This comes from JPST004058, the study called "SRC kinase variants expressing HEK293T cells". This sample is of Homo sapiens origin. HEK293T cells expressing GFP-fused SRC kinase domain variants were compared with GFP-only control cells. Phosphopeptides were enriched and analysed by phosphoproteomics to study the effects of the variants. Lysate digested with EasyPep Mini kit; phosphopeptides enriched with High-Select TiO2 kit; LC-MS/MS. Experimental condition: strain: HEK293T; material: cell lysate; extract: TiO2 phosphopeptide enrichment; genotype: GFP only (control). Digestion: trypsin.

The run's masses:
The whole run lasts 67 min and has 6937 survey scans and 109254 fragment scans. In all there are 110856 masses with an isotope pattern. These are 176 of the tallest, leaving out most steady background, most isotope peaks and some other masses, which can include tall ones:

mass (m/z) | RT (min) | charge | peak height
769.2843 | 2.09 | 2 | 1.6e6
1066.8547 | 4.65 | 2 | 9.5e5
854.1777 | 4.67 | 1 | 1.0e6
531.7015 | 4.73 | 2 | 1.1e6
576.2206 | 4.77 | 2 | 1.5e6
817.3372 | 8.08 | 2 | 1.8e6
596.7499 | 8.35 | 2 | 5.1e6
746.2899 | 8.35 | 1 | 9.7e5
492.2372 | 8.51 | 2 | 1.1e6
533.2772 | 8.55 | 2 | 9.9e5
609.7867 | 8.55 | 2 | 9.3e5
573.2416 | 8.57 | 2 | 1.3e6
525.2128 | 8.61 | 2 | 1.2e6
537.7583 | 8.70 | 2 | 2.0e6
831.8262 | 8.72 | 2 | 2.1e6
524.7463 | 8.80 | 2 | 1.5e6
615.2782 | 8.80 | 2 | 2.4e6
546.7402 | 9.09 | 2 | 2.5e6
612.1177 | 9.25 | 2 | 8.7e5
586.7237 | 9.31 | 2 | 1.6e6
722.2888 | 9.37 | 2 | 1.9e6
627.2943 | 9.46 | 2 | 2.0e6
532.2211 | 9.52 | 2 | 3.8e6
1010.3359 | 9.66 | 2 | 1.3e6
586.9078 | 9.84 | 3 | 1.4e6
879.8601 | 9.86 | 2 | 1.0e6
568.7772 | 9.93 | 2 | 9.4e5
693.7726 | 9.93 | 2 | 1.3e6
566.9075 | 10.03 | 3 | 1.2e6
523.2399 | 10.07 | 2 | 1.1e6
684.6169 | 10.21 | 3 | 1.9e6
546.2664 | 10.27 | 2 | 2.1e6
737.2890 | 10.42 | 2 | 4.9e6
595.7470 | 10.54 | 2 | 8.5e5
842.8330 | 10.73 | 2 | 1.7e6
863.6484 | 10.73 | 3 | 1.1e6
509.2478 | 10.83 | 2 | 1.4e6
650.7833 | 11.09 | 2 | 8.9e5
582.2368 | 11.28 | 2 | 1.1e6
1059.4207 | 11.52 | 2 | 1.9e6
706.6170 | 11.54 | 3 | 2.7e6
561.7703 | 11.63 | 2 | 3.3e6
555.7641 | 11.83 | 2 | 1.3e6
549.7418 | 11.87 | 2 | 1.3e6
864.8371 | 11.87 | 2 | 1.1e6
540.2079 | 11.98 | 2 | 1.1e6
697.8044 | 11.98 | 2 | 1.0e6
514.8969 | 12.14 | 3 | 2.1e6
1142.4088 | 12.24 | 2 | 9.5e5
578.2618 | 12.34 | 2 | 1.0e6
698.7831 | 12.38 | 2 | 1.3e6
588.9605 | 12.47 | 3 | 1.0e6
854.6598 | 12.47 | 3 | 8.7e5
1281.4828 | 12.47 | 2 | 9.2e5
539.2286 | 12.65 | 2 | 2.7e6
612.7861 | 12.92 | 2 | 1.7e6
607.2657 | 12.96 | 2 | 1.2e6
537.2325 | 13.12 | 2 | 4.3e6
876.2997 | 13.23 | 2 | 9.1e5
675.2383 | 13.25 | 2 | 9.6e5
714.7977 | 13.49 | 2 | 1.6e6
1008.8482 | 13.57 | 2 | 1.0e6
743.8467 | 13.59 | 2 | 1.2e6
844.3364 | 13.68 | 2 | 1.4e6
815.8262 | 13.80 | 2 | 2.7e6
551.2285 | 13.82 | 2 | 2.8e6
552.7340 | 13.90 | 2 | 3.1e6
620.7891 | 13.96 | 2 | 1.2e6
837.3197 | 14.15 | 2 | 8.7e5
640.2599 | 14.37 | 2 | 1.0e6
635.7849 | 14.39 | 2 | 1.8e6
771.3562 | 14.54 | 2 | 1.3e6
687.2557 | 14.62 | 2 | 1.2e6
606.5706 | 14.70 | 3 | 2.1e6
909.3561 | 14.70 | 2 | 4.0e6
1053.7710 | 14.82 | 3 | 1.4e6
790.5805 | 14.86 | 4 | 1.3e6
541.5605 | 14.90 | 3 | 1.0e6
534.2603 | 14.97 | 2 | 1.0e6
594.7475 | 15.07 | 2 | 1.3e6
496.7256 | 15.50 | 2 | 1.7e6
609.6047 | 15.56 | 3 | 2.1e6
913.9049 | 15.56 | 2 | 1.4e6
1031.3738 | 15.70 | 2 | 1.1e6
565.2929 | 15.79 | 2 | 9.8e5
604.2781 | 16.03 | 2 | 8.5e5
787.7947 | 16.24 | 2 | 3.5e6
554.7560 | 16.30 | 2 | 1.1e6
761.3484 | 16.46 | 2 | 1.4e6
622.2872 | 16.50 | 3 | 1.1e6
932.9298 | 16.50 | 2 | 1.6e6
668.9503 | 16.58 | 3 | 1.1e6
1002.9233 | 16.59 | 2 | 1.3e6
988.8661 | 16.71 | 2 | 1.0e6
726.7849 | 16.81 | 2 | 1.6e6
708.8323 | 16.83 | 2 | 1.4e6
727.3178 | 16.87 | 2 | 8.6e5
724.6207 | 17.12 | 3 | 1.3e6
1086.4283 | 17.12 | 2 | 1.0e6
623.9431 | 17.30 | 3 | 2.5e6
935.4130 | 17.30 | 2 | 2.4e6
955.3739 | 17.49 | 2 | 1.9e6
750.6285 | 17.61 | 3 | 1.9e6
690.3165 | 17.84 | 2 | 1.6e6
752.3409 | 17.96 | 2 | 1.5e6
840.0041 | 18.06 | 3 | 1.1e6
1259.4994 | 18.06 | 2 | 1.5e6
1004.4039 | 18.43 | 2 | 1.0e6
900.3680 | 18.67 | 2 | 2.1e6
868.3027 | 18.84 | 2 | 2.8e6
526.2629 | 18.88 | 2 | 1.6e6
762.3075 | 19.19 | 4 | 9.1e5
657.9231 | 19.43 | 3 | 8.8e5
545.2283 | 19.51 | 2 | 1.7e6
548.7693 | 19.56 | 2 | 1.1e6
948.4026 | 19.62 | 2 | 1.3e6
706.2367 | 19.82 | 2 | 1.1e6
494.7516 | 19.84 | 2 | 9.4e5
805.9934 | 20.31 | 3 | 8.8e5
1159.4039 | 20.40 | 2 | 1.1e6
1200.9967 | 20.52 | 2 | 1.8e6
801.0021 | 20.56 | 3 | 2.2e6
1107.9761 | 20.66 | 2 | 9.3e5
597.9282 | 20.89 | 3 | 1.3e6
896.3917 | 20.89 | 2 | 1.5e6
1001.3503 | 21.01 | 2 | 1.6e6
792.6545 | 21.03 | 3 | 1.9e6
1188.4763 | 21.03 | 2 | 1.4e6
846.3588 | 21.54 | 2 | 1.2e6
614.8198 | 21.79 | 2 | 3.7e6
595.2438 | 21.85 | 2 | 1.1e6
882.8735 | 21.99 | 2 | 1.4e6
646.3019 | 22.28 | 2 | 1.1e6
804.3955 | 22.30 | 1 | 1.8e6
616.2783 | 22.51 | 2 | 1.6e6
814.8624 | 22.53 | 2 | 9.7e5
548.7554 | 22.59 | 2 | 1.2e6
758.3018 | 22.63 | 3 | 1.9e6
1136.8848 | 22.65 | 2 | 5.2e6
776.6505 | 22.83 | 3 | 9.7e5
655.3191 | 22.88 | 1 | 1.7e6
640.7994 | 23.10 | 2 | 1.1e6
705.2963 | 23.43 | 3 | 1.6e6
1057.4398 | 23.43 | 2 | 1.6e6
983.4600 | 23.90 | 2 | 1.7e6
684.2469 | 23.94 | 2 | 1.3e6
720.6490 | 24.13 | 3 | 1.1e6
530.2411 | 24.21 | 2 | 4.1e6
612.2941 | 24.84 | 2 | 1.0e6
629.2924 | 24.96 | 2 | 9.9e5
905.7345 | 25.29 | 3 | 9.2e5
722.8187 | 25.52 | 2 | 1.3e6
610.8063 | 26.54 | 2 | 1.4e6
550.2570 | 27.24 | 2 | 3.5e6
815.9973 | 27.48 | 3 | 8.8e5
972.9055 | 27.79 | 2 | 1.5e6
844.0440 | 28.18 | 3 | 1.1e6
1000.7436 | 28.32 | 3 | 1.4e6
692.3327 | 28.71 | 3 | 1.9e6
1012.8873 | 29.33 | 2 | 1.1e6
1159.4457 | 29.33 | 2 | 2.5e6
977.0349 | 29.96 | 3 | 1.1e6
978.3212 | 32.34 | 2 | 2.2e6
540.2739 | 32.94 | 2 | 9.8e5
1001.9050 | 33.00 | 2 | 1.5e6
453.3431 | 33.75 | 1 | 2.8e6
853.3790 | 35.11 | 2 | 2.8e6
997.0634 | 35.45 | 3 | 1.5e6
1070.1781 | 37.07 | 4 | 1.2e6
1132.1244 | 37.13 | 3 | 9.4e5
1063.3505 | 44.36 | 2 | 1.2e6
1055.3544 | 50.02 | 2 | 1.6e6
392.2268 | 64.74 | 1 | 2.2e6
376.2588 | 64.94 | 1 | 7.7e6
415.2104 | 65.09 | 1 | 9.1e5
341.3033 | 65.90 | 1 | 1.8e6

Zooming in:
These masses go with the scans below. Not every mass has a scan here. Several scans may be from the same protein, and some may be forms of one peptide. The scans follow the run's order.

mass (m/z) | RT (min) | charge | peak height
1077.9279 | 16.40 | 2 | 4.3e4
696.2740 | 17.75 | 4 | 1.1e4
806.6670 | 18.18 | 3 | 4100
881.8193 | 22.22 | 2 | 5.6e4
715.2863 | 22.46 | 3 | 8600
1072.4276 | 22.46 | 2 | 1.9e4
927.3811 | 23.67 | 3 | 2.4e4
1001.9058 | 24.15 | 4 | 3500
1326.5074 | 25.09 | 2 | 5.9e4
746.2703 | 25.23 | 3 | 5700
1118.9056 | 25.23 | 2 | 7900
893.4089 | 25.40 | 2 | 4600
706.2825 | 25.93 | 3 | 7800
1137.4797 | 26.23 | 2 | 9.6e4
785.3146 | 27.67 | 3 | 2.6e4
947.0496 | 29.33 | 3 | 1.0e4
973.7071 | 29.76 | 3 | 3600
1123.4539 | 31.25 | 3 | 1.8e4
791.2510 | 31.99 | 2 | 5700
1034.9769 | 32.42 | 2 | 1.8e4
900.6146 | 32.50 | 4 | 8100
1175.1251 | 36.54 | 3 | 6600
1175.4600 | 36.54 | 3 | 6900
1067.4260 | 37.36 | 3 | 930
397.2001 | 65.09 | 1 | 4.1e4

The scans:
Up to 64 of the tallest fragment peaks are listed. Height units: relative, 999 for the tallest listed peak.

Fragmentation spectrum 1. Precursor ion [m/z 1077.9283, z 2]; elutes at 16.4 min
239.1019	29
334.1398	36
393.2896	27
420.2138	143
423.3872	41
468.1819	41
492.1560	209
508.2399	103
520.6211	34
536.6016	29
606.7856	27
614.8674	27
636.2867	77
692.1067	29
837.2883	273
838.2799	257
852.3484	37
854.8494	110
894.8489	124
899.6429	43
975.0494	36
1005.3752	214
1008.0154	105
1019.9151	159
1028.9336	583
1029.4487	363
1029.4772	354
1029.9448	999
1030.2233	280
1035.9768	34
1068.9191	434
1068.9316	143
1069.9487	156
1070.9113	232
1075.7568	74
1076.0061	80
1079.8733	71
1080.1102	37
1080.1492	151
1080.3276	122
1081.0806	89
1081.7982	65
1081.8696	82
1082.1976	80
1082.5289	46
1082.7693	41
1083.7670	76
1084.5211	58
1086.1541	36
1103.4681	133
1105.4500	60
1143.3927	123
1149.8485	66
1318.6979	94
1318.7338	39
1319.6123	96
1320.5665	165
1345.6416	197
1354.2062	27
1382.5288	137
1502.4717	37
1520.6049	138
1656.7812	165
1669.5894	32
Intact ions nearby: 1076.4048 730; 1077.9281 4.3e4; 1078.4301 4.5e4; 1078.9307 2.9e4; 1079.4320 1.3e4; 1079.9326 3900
Assignments:
  1028.9336 parent-H3PO4^2
  1068.9191 parent-H2O^2
  837.2883 b7
  492.1560 b4
  420.2138 y4
  1382.5288 b12
  894.8489 b16-H2O^2
  854.8494 b16-H3PO4^2
  508.2399 y9^2
  636.2867 y6
  1084.5211 y10-H2O
Assignment: (pyro)-QRGS(ph)ETDTDSEIHESASDK (prob. 65%); or (pyro)-QRGSET(ph)DTDSEIHESASDK (prob. 20%); or none of these (prob. 15%)
The peaks do not settle the modification site.

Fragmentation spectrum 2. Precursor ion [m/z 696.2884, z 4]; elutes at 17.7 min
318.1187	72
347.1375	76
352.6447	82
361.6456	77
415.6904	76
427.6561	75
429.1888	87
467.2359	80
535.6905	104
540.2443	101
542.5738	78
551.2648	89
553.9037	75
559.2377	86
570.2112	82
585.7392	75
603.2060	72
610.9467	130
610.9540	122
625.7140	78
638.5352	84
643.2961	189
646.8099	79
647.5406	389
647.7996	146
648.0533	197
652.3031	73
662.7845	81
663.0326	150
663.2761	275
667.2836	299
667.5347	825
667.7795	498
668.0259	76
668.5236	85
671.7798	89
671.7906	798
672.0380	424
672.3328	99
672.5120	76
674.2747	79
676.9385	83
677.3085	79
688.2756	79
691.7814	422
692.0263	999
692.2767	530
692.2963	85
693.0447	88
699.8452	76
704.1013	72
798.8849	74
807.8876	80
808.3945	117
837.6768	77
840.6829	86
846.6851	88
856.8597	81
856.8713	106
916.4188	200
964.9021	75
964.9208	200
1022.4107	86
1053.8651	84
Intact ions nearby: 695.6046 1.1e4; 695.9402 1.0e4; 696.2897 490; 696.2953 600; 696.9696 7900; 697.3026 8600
Assignments:
  692.0263 parent-NH3^4
  671.7906 parent-H3PO4^4
  692.2767 parent-NH3^4 iso1
  672.0380 parent-H3PO4^4 iso1
  691.7814 parent-H2O^4
  643.2961 y12-H3PO4^2
  808.3945 y15-H3PO4^2 iso1
  856.8713 y15^2
  535.6905 b9^2
  540.2443 b5-H3PO4
  429.1888 b8-H3PO4^2
  559.2377 y10^2
  1022.4107 y18^2
  692.2963 y12^2
  570.2112 b10-H2O^2
  807.8876 y15-H3PO4^2
  542.5738 y14^3
  699.8452 y13-H3PO4^2
  427.6561 b7^2
  964.9021 y17^2
Assignment: QRGS(ph)ETDTDSEIHESASDKDSLS(ph)K (prob. 20%); or QRGS(ph)ETDTDSEIHESASDKDS(ph)LSK (prob. 15%); or QRGS(ph)ETDTDSEIHES(ph)ASDKDSLSK (prob. 15%); or QRGS(ph)ETDTDSEIHESAS(ph)DKDSLSK (prob. 10%); or none of these (prob. 40%)
The peaks do not settle the modification site.

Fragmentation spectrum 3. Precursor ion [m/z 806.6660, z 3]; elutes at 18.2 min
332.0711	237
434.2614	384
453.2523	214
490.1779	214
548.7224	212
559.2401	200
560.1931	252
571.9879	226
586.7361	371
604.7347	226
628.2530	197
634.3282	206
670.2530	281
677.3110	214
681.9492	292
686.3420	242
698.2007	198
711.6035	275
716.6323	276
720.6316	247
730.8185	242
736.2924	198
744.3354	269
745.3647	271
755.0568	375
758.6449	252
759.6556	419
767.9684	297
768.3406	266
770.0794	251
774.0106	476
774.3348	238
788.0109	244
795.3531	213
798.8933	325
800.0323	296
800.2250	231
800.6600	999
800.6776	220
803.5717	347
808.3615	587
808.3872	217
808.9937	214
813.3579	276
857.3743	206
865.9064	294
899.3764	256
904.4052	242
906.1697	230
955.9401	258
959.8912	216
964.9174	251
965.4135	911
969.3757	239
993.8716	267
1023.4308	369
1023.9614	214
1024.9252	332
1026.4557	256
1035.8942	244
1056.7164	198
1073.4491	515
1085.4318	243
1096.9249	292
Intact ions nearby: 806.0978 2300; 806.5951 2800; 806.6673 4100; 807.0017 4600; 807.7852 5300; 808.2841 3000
Assignments:
  800.6600 parent-H2O^3
  774.0106 parent-H3PO4^3
  434.2614 y4
  586.7361 b11^2
  813.3579 y14^2
  758.6449 y20^3
  964.9174 y17^2
  490.1779 b5
  1023.9614 y19-H3PO4^2
  559.2401 y10^2
Assignment: GSETDTDSEIHESAS(ph)DKDSLSK (prob. 60%); or GSETDTDSEIHES(ph)ASDKDSLSK (prob. 25%); or none of these (prob. 15%)
The peaks do not settle the modification site.

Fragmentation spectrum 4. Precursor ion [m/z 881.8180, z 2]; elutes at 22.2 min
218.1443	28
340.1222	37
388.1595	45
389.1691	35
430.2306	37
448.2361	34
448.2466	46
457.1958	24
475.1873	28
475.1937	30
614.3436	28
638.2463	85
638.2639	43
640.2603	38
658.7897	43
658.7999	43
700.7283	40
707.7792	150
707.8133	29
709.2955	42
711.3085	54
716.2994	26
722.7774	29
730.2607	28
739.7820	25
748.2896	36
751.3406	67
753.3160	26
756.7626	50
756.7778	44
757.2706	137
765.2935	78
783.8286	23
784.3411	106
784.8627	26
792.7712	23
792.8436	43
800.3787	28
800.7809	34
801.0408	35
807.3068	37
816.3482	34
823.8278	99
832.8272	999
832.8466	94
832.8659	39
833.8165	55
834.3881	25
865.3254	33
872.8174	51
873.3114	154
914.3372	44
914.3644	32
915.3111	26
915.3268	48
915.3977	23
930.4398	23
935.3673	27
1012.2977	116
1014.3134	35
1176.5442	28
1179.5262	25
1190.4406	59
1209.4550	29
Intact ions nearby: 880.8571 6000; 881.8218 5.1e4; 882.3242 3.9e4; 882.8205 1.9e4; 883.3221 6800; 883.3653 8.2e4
Assignments:
  832.8272 parent-H3PO4^2
  873.3114 parent-NH3^2
  707.7792 y12-H3PO4^2
  1012.2977 y8
  751.3406 b6
  1190.4406 y10-H3PO4
  872.8174 parent-H2O^2
  756.7626 y12^2
  388.1595 b3
  638.2639 b5
  430.2306 y4-H2O
  448.2361 y4
  475.1937 b4
  730.2607 y6
Assignment: YSHSYLS(ph)DS(ph)DTEAK (prob. 85%); or YSHSYLS(ph)DSDT(ph)EAK (prob. 15%)
The peaks do not settle the modification site.

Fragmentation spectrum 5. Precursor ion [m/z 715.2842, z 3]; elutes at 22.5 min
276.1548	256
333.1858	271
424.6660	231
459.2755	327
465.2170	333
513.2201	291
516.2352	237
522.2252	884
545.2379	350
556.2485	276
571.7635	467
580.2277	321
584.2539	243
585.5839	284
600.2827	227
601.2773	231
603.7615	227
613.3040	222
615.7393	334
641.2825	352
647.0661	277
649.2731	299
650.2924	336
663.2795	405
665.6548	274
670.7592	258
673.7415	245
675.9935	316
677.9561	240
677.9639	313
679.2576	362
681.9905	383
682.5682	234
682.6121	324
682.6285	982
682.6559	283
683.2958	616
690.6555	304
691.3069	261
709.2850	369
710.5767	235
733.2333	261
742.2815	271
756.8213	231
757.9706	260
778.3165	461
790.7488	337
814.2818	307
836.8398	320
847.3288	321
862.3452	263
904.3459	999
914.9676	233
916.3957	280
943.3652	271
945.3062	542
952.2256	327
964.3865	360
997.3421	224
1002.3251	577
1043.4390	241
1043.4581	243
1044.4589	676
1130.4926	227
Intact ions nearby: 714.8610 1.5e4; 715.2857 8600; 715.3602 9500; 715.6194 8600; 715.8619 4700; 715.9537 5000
Assignments:
  904.3459 y8-H3PO4
  682.6285 parent-H3PO4^3
  522.2252 b9^2
  1002.3251 y8
  945.3062 y7
  571.7635 b10^2
  778.3165 y6
  663.2795 y5
  709.2850 parent-H2O^3
  964.3865 y16^2
  847.3288 y7-H3PO4
  513.2201 b9-H2O^2
  276.1548 y2
  584.2539 internal PEIED
  1043.4581 b9
  516.2352 y4-H2O
  756.8213 b14-H3PO4^2
  600.2827 b11^2
Assignment: SEDKPEIEDVGS(ph)DEEEEK (prob. 90%)

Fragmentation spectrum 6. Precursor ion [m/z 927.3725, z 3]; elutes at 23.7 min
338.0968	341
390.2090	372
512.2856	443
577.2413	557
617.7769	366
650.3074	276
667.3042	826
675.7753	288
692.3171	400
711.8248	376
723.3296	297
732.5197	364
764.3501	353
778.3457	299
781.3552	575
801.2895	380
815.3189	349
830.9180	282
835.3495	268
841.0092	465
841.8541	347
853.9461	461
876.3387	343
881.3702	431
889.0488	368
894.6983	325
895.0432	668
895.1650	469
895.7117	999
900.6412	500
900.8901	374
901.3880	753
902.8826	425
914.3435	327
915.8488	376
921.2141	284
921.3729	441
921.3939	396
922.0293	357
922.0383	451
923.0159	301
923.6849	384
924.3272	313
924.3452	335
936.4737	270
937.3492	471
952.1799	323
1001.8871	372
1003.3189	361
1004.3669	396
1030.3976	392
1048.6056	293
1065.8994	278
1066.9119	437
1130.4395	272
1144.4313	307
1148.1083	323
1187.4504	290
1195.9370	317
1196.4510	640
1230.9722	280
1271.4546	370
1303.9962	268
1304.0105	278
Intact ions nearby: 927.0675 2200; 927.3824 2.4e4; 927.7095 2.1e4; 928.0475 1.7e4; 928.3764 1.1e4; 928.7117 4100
Assignments:
  937.3492 b17^2
  512.2856 b5-H3PO4
  921.3729 parent-H2O^3
  1030.3976 b19^2
  390.2090 y3
  1001.8871 b18^2
  815.3189 b15^2
  914.3435 b8
  894.6983 parent-H3PO4^3
  1195.9370 b22^2
  778.3457 y7
  1187.4504 b22-NH3^2
  1230.9722 b23-NH3^2
  1065.8994 b20^2
  1130.4395 b21^2
Assignment: KLS(ph)SNC(cam)SGVEGDVTDEDEGAEMSQR (prob. 30%); or KLSS(ph)NC(cam)SGVEGDVTDEDEGAEMSQR (prob. 30%); or KLSSNC(cam)SGVEGDVT(ph)DEDEGAEMSQR (prob. 20%); or KLSSNC(cam)S(ph)GVEGDVTDEDEGAEMSQR (prob. 10%)
The peaks do not settle the modification site.

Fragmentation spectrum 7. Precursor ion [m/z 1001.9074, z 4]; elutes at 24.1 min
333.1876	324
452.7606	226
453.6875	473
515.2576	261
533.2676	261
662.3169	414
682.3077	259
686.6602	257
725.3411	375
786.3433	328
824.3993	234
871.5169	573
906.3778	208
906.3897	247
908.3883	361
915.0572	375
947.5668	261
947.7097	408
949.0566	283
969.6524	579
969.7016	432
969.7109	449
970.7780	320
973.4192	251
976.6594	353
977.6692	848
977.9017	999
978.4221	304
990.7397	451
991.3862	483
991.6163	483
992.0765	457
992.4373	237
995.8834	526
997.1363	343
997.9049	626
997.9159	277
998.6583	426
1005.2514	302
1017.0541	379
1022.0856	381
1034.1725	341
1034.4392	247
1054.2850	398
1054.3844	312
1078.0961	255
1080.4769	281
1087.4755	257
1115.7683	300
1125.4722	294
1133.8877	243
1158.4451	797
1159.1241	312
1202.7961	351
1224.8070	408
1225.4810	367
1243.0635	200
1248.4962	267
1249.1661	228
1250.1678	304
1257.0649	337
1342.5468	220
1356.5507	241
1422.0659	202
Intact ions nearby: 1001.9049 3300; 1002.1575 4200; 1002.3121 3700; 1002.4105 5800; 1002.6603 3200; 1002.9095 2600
Assignments:
  453.6875 y8^2
  990.7397 b27^3
  969.7109 y26^3
  662.3169 y6
  947.7097 b26^3
  1224.8070 b33^3
  333.1876 y3
  1080.4769 b10-H2O
  1248.4962 b34^3
  515.2576 y5-H2O
  533.2676 y5
  1356.5507 b25^2
  906.3778 y8
  1243.0635 b24-H3PO4^2
Assignment: (pyro)-QGEDLAHVQHPTGAGPHAQEEDS(ph)QEEEEEDEEAASR (prob. 45%); or (pyro)-QGEDLAHVQHPT(ph)GAGPHAQEEDSQEEEEEDEEAASR (prob. 45%)
The peaks do not settle the modification site.

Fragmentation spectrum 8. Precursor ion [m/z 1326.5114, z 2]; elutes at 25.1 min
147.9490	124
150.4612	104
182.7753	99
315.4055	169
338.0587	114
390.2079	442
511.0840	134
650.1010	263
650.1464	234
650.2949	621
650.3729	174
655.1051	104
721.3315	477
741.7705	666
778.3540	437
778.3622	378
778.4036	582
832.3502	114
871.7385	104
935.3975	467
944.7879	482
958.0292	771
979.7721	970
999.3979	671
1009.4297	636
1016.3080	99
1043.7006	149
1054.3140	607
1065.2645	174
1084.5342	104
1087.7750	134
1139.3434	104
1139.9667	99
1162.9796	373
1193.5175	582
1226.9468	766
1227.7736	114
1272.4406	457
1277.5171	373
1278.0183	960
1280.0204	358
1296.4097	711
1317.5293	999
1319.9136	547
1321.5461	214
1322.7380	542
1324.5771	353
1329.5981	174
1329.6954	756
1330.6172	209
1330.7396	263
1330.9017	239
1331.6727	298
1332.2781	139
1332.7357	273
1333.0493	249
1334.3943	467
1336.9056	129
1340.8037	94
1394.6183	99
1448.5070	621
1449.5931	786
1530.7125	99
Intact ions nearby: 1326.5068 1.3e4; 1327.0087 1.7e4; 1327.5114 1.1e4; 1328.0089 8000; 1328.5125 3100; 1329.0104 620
Assignments:
  1278.0183 parent-H3PO4^2 iso1
  650.2949 y5
  721.3315 y6
  390.2079 y3
  778.3540 y7
  1277.5171 parent-H3PO4^2
Assignment: LSSNC(cam)SGVEGDVT(ph)DEDEGAEMSQR (prob. 45%); or LSSNC(cam)S(ph)GVEGDVTDEDEGAEMSQR (prob. 5%); or LS(ph)SNC(cam)SGVEGDVTDEDEGAEMSQR (prob. 5%); or LSS(ph)NC(cam)SGVEGDVTDEDEGAEMSQR (prob. 5%); or none of these (prob. 40%)
The peaks do not settle the modification site.

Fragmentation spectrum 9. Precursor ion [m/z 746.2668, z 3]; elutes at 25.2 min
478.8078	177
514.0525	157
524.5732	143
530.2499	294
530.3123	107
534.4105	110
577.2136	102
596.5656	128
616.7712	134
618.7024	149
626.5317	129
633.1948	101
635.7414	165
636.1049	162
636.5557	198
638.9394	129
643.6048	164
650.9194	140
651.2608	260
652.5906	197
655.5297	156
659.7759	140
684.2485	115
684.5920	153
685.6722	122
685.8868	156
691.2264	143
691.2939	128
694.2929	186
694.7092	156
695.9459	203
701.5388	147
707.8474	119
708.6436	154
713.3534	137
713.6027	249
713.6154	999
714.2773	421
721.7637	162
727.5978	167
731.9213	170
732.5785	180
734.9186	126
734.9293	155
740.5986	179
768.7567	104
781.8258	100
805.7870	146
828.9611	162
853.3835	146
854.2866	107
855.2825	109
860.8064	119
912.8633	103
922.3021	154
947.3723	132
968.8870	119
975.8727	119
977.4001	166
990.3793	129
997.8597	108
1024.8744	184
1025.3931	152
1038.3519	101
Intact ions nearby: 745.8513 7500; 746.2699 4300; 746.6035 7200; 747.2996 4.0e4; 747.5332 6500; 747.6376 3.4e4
Assignments:
  713.6154 parent-H3PO4^3
  530.2499 y4
  651.2608 y11-NH3^2
  1024.8744 y17^2
  740.5986 parent-NH3^3
  659.7759 y11^2
  947.3723 y16-H3PO4^2
  975.8727 y17-H3PO4^2
  854.2866 b15^2
  912.8633 y15^2
  577.2136 b6-H3PO4
  781.8258 y13^2
Assignment: GMGS(ph)DFEDSEDREGDPEER (prob. 90%)

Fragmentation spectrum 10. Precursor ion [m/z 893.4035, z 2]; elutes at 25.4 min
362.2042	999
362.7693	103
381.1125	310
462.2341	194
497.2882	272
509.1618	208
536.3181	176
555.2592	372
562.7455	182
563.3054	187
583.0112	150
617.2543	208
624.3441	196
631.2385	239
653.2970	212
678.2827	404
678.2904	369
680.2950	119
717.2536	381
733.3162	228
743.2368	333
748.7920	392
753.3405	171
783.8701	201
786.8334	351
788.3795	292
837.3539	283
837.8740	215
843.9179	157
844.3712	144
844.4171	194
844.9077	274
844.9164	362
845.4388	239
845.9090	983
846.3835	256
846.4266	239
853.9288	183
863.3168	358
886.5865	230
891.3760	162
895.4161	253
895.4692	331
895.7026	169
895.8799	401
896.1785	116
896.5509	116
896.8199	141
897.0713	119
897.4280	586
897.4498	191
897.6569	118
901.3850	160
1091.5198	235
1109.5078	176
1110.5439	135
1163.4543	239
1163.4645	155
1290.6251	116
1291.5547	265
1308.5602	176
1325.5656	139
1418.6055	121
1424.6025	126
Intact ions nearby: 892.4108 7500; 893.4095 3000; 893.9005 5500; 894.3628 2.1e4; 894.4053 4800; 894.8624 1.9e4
Assignments:
  362.2042 y4
  897.4280 y9
  678.2827 b6
  844.9164 parent-H3PO4^2 iso1
  1091.5198 y11-NH3
  624.3441 y6
  844.4171 parent-H3PO4^2
  1325.5656 b12
  1424.6025 b13
Assignment: LPSAQT(ph)PNGTDYVASGK (prob. 60%); or LPS(ph)AQTPNGTDYVASGK (prob. 25%)
The peaks do not settle the modification site.

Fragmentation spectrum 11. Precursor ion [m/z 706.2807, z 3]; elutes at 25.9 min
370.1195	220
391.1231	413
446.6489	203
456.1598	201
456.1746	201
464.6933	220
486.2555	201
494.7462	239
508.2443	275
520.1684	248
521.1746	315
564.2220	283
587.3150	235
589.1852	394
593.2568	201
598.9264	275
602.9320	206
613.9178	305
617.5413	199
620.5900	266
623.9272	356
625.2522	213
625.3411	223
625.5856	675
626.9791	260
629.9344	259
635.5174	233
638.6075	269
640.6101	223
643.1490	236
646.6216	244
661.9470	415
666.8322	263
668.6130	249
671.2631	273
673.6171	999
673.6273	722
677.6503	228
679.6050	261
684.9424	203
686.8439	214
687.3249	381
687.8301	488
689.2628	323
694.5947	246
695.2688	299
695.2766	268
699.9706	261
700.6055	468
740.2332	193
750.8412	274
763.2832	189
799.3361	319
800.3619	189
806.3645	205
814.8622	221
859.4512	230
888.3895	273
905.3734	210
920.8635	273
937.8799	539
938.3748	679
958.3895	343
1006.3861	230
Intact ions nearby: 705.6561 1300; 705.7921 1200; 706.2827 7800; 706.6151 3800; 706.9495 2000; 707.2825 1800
Assignments:
  673.6171 parent-H3PO4^3
  687.8301 y12^2 iso1
  700.6055 parent-NH3^3
  687.3249 y12^2
  799.3361 y14^2
  888.3895 y16-H3PO4^2
  520.1684 b4
  494.7462 y8^2
  625.3411 y5
  814.8622 y15-H3PO4^2
  625.2522 y16^3
  684.9424 parent-CH4SO^3
  456.1746 b4-CH4SO
Assignment: DQM(ox)EGS(ph)PNSSESFEHIAR (prob. 90%)

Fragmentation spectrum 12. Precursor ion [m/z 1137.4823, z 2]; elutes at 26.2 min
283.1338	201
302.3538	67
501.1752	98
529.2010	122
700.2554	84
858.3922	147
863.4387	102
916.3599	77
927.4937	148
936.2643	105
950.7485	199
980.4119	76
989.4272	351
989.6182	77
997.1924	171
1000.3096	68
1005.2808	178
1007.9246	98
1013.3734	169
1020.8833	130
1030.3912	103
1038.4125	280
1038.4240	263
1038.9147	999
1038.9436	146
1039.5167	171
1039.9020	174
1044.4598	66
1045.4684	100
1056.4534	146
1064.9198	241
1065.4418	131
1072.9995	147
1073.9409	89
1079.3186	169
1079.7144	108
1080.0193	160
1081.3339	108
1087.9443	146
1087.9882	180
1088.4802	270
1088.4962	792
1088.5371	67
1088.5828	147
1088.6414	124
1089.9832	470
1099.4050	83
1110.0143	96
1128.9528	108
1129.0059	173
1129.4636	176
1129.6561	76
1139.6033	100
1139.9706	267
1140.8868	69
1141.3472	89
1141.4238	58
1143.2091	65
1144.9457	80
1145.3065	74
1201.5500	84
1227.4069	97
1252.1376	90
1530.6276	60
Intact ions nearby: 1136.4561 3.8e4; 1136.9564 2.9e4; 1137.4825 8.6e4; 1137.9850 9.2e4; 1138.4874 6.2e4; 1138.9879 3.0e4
Assignments:
  1088.4962 parent-H3PO4^2
  989.4272 y18-H3PO4^2
  1038.4125 y18^2
  1038.4240 y8-H2O
  1129.4636 parent-NH3^2 iso1
  858.3922 b8
  1038.9436 y19-H3PO4^2
  1087.9443 y19^2
  1128.9528 parent-NH3^2
  1044.4598 b10
Assignment: VVPGQFDDADSSDS(ph)ENRDLK (prob. 50%); or VVPGQFDDADSS(ph)DSENRDLK (prob. 20%); or VVPGQFDDADS(ph)SDSENRDLK (prob. 15%)
The peaks do not settle the modification site.

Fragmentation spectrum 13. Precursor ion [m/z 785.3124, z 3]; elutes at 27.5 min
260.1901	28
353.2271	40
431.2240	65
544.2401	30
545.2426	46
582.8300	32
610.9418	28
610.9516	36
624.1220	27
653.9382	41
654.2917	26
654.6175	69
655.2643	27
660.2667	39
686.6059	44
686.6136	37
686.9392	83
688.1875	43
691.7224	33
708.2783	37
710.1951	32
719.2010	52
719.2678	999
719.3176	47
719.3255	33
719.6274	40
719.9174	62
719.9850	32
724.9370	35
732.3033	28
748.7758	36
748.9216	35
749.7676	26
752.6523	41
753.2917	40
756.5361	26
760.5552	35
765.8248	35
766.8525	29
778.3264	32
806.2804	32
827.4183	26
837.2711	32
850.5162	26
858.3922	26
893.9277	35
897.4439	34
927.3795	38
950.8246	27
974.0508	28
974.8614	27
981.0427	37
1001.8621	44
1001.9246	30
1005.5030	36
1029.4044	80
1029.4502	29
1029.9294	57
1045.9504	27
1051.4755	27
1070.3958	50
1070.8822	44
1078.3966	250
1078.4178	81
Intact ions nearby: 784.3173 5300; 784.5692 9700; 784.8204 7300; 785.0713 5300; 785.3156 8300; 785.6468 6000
Assignments:
  719.2678 y18^3
  1078.3966 y18^2
  1029.4044 y18-H3PO4^2
  431.2240 y7^2
  752.6523 parent-H3PO4^3
  748.7758 y12^2
  806.2804 y13^2
  858.3922 b8
Assignment: VVPGQFDDADS(ph)S(ph)DSENRDLK (prob. 45%); or VVPGQFDDADSS(ph)DS(ph)ENRDLK (prob. 5%); or VVPGQFDDADS(ph)SDS(ph)ENRDLK (prob. 5%); or none of these (prob. 45%)
The peaks do not settle the modification site.

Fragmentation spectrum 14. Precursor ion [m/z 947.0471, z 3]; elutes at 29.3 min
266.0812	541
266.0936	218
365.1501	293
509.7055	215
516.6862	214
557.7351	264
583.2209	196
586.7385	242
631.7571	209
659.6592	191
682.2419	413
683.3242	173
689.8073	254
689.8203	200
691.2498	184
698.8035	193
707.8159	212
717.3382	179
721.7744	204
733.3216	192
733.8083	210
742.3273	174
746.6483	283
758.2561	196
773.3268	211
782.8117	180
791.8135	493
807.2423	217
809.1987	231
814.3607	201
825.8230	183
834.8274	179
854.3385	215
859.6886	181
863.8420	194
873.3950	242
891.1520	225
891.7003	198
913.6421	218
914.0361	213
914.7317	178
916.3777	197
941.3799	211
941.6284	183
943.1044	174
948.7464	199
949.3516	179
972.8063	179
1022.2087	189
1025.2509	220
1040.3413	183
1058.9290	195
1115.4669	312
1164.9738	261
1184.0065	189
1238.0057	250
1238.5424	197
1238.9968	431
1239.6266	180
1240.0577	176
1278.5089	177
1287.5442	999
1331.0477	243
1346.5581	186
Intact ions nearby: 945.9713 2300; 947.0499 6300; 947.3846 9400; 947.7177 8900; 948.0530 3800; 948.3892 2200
Assignments: none made
Assignment: no reliable match

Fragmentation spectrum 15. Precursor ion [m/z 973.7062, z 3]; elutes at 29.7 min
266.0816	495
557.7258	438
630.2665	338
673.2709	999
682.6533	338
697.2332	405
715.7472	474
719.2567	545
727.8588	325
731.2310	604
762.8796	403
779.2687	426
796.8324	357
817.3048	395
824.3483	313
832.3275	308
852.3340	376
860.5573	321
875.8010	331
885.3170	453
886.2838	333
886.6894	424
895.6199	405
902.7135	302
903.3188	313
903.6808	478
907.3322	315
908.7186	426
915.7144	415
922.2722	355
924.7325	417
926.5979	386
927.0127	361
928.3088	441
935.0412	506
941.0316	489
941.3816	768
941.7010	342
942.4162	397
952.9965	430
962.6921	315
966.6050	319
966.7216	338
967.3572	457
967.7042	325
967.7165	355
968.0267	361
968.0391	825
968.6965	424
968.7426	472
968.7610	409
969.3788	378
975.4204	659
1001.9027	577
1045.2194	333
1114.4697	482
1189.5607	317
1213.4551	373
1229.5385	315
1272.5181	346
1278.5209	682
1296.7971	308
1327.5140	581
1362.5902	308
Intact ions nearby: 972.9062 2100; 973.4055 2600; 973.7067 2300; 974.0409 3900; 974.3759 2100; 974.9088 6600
Assignments: none made
Assignment: no peptide assigned

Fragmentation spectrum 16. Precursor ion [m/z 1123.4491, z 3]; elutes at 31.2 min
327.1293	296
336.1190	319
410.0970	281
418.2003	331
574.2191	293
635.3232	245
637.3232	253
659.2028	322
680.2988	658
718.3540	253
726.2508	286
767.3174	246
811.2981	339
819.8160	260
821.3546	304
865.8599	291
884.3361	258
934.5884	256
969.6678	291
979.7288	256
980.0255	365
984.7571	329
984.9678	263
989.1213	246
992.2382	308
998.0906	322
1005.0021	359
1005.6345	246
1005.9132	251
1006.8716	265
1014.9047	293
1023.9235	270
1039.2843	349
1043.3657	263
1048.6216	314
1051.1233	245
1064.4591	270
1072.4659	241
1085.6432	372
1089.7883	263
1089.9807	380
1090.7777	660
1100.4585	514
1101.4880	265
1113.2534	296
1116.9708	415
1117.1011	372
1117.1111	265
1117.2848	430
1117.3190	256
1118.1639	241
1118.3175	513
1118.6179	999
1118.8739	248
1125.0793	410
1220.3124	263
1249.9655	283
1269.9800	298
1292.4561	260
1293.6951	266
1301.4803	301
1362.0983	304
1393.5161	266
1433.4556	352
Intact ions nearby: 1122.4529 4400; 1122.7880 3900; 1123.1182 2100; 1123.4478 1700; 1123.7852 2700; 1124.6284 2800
Assignments:
  680.2988 y5
  418.2003 y3
  1117.1111 parent-H2O^3
  767.3174 y6
Assignment: TPDLSNQNSSDQANEEWET(ph)ASESSDFNER with an M+1 precursor (prob. 15%); or T(ph)PDLSNQNSSDQANEEWETASESSDFNER with an M+1 precursor (prob. 15%); or TPDLS(ph)NQNSSDQANEEWETASESSDFNER with an M+1 precursor (prob. 5%); or none of these (prob. 65%)
The peaks do not settle the modification site.

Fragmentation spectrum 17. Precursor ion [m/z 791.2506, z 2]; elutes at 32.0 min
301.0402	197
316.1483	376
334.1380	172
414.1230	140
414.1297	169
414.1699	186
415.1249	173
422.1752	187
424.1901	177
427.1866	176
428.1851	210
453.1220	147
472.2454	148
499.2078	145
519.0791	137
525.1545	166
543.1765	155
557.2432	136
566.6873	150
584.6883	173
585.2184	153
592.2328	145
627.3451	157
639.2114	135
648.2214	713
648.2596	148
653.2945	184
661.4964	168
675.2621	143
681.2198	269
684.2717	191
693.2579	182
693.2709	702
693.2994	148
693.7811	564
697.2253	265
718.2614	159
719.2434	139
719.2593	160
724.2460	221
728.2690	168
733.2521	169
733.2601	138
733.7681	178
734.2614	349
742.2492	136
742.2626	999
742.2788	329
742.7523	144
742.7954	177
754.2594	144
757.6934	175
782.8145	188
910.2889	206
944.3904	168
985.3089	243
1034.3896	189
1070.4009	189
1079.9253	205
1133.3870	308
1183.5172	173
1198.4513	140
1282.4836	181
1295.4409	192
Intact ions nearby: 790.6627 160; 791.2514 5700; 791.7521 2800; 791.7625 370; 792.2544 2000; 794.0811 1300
Assignments:
  742.2626 parent-H3PO4^2
  316.1483 y3-H3PO4
  985.3089 y8-H3PO4
  910.2889 b7
  301.0402 y2
  1295.4409 y10-H3PO4
  1070.4009 b9-H3PO4
  334.1380 b3-H2O
  414.1297 y3
  525.1545 y4-H2O
  543.1765 y4
Assignment: STYFS(ph)DEEELS(ph)D (prob. 85%); or S(ph)TYFSDEEELS(ph)D (prob. 10%); or ST(ph)YFSDEEELS(ph)D (prob. 5%)
The peaks do not settle the modification site.

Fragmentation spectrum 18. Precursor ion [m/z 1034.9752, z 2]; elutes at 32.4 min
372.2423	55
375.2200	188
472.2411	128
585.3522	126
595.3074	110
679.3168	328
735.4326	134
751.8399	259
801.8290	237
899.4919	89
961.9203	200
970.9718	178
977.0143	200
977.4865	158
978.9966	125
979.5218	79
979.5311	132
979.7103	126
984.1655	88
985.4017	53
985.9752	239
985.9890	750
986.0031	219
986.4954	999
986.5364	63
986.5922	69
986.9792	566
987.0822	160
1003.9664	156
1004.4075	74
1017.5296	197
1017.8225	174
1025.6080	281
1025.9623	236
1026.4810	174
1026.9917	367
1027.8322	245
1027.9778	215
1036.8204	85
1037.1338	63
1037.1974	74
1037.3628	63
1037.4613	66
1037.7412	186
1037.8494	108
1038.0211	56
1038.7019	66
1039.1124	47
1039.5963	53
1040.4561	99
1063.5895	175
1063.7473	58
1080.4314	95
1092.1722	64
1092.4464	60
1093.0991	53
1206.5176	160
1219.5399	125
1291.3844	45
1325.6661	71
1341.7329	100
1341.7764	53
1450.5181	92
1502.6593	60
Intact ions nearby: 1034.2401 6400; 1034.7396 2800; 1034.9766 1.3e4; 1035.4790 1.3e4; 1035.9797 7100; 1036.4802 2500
Assignments:
  986.4954 parent-H3PO4^2 iso1
  985.9890 parent-H3PO4^2
  1026.9917 parent-NH3^2 iso1
  1025.9623 parent-H2O^2
  961.9203 b19^2
  375.2200 y3
  1026.4810 parent-NH3^2
  472.2411 y4-H2O
  979.5218 b10
  1325.6661 b14
  985.4017 y9-H2O
Assignment: GSVILDSGHLSTASS(ph)SDDLK (prob. 20%); or GSVILDSGHLSTASSS(ph)DDLK (prob. 20%); or GSVILDSGHLS(ph)TASSSDDLK (prob. 15%); or none of these (prob. 45%)
The peaks do not settle the modification site.

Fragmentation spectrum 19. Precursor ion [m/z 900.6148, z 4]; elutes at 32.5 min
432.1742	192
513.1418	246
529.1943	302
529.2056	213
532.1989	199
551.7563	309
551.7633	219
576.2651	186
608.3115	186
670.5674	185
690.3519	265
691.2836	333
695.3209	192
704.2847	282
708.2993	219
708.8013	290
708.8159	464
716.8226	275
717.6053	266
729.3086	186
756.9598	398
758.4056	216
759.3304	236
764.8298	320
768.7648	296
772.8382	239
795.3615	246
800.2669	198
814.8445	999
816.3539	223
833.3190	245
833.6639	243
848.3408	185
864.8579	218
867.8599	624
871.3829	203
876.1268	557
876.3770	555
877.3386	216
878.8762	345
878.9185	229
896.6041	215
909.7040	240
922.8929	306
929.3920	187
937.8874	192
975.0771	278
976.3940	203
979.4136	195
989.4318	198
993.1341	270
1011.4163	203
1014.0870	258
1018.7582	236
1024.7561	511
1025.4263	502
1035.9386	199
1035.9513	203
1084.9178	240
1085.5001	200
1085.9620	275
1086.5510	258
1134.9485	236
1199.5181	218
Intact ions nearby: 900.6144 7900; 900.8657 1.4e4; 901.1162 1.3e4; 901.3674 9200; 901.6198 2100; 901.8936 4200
Assignments:
  814.8445 y15^2
  876.1268 parent-H3PO4^4
  876.3770 parent-H3PO4^4 iso1
  756.9598 y20^3
  878.8762 y16^2
  529.1943 b5
  1085.9620 y20-H3PO4^2
  833.3190 y22^3
  1134.9485 y20^2
  1199.5181 b11-H2O
  1085.5001 b10-NH3
  989.4318 b9
Assignment: DPDSNPYSLLDNTES(ph)DQTADTDASESHHSTNR (prob. 30%); or DPDSNPYSLLDNT(ph)ESDQTADTDASESHHSTNR (prob. 15%); or none of these (prob. 55%)
The peaks do not settle the modification site.

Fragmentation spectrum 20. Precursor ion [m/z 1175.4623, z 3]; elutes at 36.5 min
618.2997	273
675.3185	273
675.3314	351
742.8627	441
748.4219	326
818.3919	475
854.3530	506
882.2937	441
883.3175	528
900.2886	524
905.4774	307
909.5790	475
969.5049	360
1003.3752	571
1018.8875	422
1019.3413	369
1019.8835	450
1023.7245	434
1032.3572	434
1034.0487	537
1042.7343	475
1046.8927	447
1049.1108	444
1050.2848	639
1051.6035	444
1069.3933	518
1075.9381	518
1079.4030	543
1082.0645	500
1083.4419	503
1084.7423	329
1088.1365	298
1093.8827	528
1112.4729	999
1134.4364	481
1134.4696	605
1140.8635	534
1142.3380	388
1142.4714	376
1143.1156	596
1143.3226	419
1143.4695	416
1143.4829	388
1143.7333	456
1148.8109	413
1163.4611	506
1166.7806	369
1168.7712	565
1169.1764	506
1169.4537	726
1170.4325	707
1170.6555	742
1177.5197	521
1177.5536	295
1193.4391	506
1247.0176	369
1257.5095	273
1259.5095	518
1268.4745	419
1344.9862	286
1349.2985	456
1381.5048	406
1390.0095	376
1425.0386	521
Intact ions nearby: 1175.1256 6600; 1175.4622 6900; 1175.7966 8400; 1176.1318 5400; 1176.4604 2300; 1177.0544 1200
Assignments: none made
Assignment: unidentified

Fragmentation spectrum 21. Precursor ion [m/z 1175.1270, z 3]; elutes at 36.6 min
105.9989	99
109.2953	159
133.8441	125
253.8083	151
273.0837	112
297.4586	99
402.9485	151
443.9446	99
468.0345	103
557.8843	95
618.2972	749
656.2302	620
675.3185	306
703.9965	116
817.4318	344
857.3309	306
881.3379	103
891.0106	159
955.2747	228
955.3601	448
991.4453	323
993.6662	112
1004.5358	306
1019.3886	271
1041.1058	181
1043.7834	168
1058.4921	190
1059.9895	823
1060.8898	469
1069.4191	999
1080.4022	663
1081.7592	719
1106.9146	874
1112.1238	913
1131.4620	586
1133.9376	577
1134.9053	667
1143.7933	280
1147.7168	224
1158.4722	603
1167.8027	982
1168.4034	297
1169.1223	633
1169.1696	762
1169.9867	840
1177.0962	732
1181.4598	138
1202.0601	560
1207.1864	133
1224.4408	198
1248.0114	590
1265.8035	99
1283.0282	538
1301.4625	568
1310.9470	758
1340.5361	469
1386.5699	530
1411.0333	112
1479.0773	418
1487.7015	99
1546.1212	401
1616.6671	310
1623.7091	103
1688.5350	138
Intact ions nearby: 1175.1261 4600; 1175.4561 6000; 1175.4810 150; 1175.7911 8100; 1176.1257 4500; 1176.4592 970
Assignments:
  1069.4191 y21^2
  618.2972 y6
  1169.1223 parent-H2O^3
  1133.9376 y22^2
  1301.4625 b23-H2O^2
  1386.5699 b12
  1060.8898 y21-NH3^2
  1340.5361 b25-H3PO4^2
  991.4453 y11
  675.3185 y7
  1181.4598 y23-H2O^2
Assignment: RGSDAS(ph)DFDLLETQSAC(cam)S(ph)DTSESSAAGGQGNSR (prob. 10%); or RGSDAS(ph)DFDLLETQSAC(cam)SDTS(ph)ESSAAGGQGNSR (prob. 10%); or RGSDAS(ph)DFDLLETQS(ph)AC(cam)SDTSESSAAGGQGNSR (prob. 5%); or RGS(ph)DASDFDLLETQSAC(cam)S(ph)DTSESSAAGGQGNSR (prob. 5%); or none of these (prob. 70%)
The peaks do not settle the modification site.

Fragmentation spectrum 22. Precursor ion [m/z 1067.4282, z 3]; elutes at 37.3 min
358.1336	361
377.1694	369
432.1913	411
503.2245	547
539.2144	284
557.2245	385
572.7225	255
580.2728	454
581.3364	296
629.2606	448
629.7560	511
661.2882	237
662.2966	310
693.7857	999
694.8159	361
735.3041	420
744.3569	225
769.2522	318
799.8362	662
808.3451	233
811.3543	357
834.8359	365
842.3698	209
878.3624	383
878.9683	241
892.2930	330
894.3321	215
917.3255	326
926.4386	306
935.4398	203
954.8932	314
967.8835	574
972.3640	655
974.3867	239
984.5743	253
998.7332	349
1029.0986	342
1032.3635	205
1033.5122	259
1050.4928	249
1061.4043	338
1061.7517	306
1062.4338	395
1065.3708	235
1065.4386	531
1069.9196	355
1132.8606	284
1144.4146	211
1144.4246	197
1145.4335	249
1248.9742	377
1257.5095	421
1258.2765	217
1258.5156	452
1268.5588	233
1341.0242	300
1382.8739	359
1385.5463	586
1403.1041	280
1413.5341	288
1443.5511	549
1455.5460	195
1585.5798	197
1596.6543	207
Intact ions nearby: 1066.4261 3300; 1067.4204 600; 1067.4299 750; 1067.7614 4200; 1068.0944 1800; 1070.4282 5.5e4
Assignments:
  693.7857 b12^2
  799.8362 b14-NH3^2
  503.2245 y6
  1065.4386 y12
  580.2728 b11-H3PO4^2
  1258.5156 b11 iso1
  629.2606 b11^2
  1257.5095 b11
  735.3041 b13-H2O^2
  432.1913 y5
  557.2245 y7-NH3
  878.3624 b16-H2O^2
  358.1336 y4-NH3
  1061.4043 parent-H2O^3
  769.2522 b7
  1061.7517 parent-NH3^3
  1341.0242 b25-NH3^2
  1413.5341 b27^2
  572.7225 b10^2
  1145.4335 b10 iso1
  661.2882 y8
  808.3451 b14^2
  1144.4246 b10
  1585.5798 y17
Assignment: RGS(ph)DASDFDLLETQSAC(cam)SDTSESSAAGGQGN (prob. 45%); or RGSDAS(ph)DFDLLETQSAC(cam)SDTSESSAAGGQGN (prob. 40%)
The peaks do not settle the modification site.

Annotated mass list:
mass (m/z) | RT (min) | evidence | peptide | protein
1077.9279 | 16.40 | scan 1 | (pyro)-QRGS(ph)ETDTDSEIHESASDK (site uncertain) | PRRC2C
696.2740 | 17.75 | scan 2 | QRGS(ph)ETDTDSEIHESASDKDSLS(ph)K (only a guess) | PRRC2C, if the peptide is right
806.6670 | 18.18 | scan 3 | GSETDTDSEIHESAS(ph)DKDSLSK (site uncertain) | PRRC2C
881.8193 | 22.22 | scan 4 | YSHSYLS(ph)DS(ph)DTEAK (site uncertain) | MYO18A
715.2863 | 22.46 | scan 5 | SEDKPEIEDVGS(ph)DEEEEK | HSP90AA1
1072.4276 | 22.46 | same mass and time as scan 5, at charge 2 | SEDKPEIEDVGS(ph)DEEEEK | HSP90AA1
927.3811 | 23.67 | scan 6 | KLS(ph)SNC(cam)SGVEGDVTDEDEGAEMSQR (site uncertain) | PLCL2
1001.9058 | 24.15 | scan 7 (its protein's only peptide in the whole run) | (pyro)-QGEDLAHVQHPTGAGPHAQEEDS(ph)QEEEEEDEEAASR (site uncertain) | TMEM51 (rests on one peptide)
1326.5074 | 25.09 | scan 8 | LSSNC(cam)SGVEGDVT(ph)DEDEGAEMSQR (only a guess) | PLCL2, if the peptide is right
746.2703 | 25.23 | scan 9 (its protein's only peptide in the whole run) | GMGS(ph)DFEDSEDREGDPEER | ZNF697 (rests on one peptide)
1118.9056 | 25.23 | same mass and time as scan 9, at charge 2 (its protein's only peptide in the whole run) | GMGS(ph)DFEDSEDREGDPEER | ZNF697 (rests on one peptide)
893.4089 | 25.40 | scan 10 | LPSAQT(ph)PNGTDYVASGK (site uncertain) | PRRC2C
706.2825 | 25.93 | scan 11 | DQM(ox)EGS(ph)PNSSESFEHIAR | PRRC2C
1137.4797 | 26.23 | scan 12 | VVPGQFDDADSSDS(ph)ENRDLK (site uncertain) | RIOK1
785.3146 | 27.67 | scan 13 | VVPGQFDDADS(ph)S(ph)DSENRDLK (only a guess) | RIOK1, if the peptide is right
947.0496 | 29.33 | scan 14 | not assigned | -
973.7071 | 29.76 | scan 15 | not assigned | -
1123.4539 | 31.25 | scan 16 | TPDLSNQNSSDQANEEWET(ph)ASESSDFNER with an M+1 precursor (only a guess) | PRRC2C, if the peptide is right
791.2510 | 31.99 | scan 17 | STYFS(ph)DEEELS(ph)D (site uncertain) | ZCRB1
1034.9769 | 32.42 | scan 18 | GSVILDSGHLSTASS(ph)SDDLK (only a guess) | MYO18A, if the peptide is right
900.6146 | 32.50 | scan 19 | DPDSNPYSLLDNTES(ph)DQTADTDASESHHSTNR (only a guess) | FXR1, if the peptide is right
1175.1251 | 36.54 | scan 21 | RGSDAS(ph)DFDLLETQSAC(cam)S(ph)DTSESSAAGGQGNSR (only a guess) | MACF1, if the peptide is right
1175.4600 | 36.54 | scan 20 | not assigned | -
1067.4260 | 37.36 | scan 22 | RGS(ph)DASDFDLLETQSAC(cam)SDTSESSAAGGQGN (site uncertain) | MACF1
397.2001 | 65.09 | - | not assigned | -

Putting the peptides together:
- Scans 1, 3, 10 and 11: 4 peptides of Protein PRRC2C (PRRC2C, Q9Y520). These scans cover residues 774-791, 1260-1283 and 1960-1976 of its 2896 residues. Scans 2 and 16 may belong here too.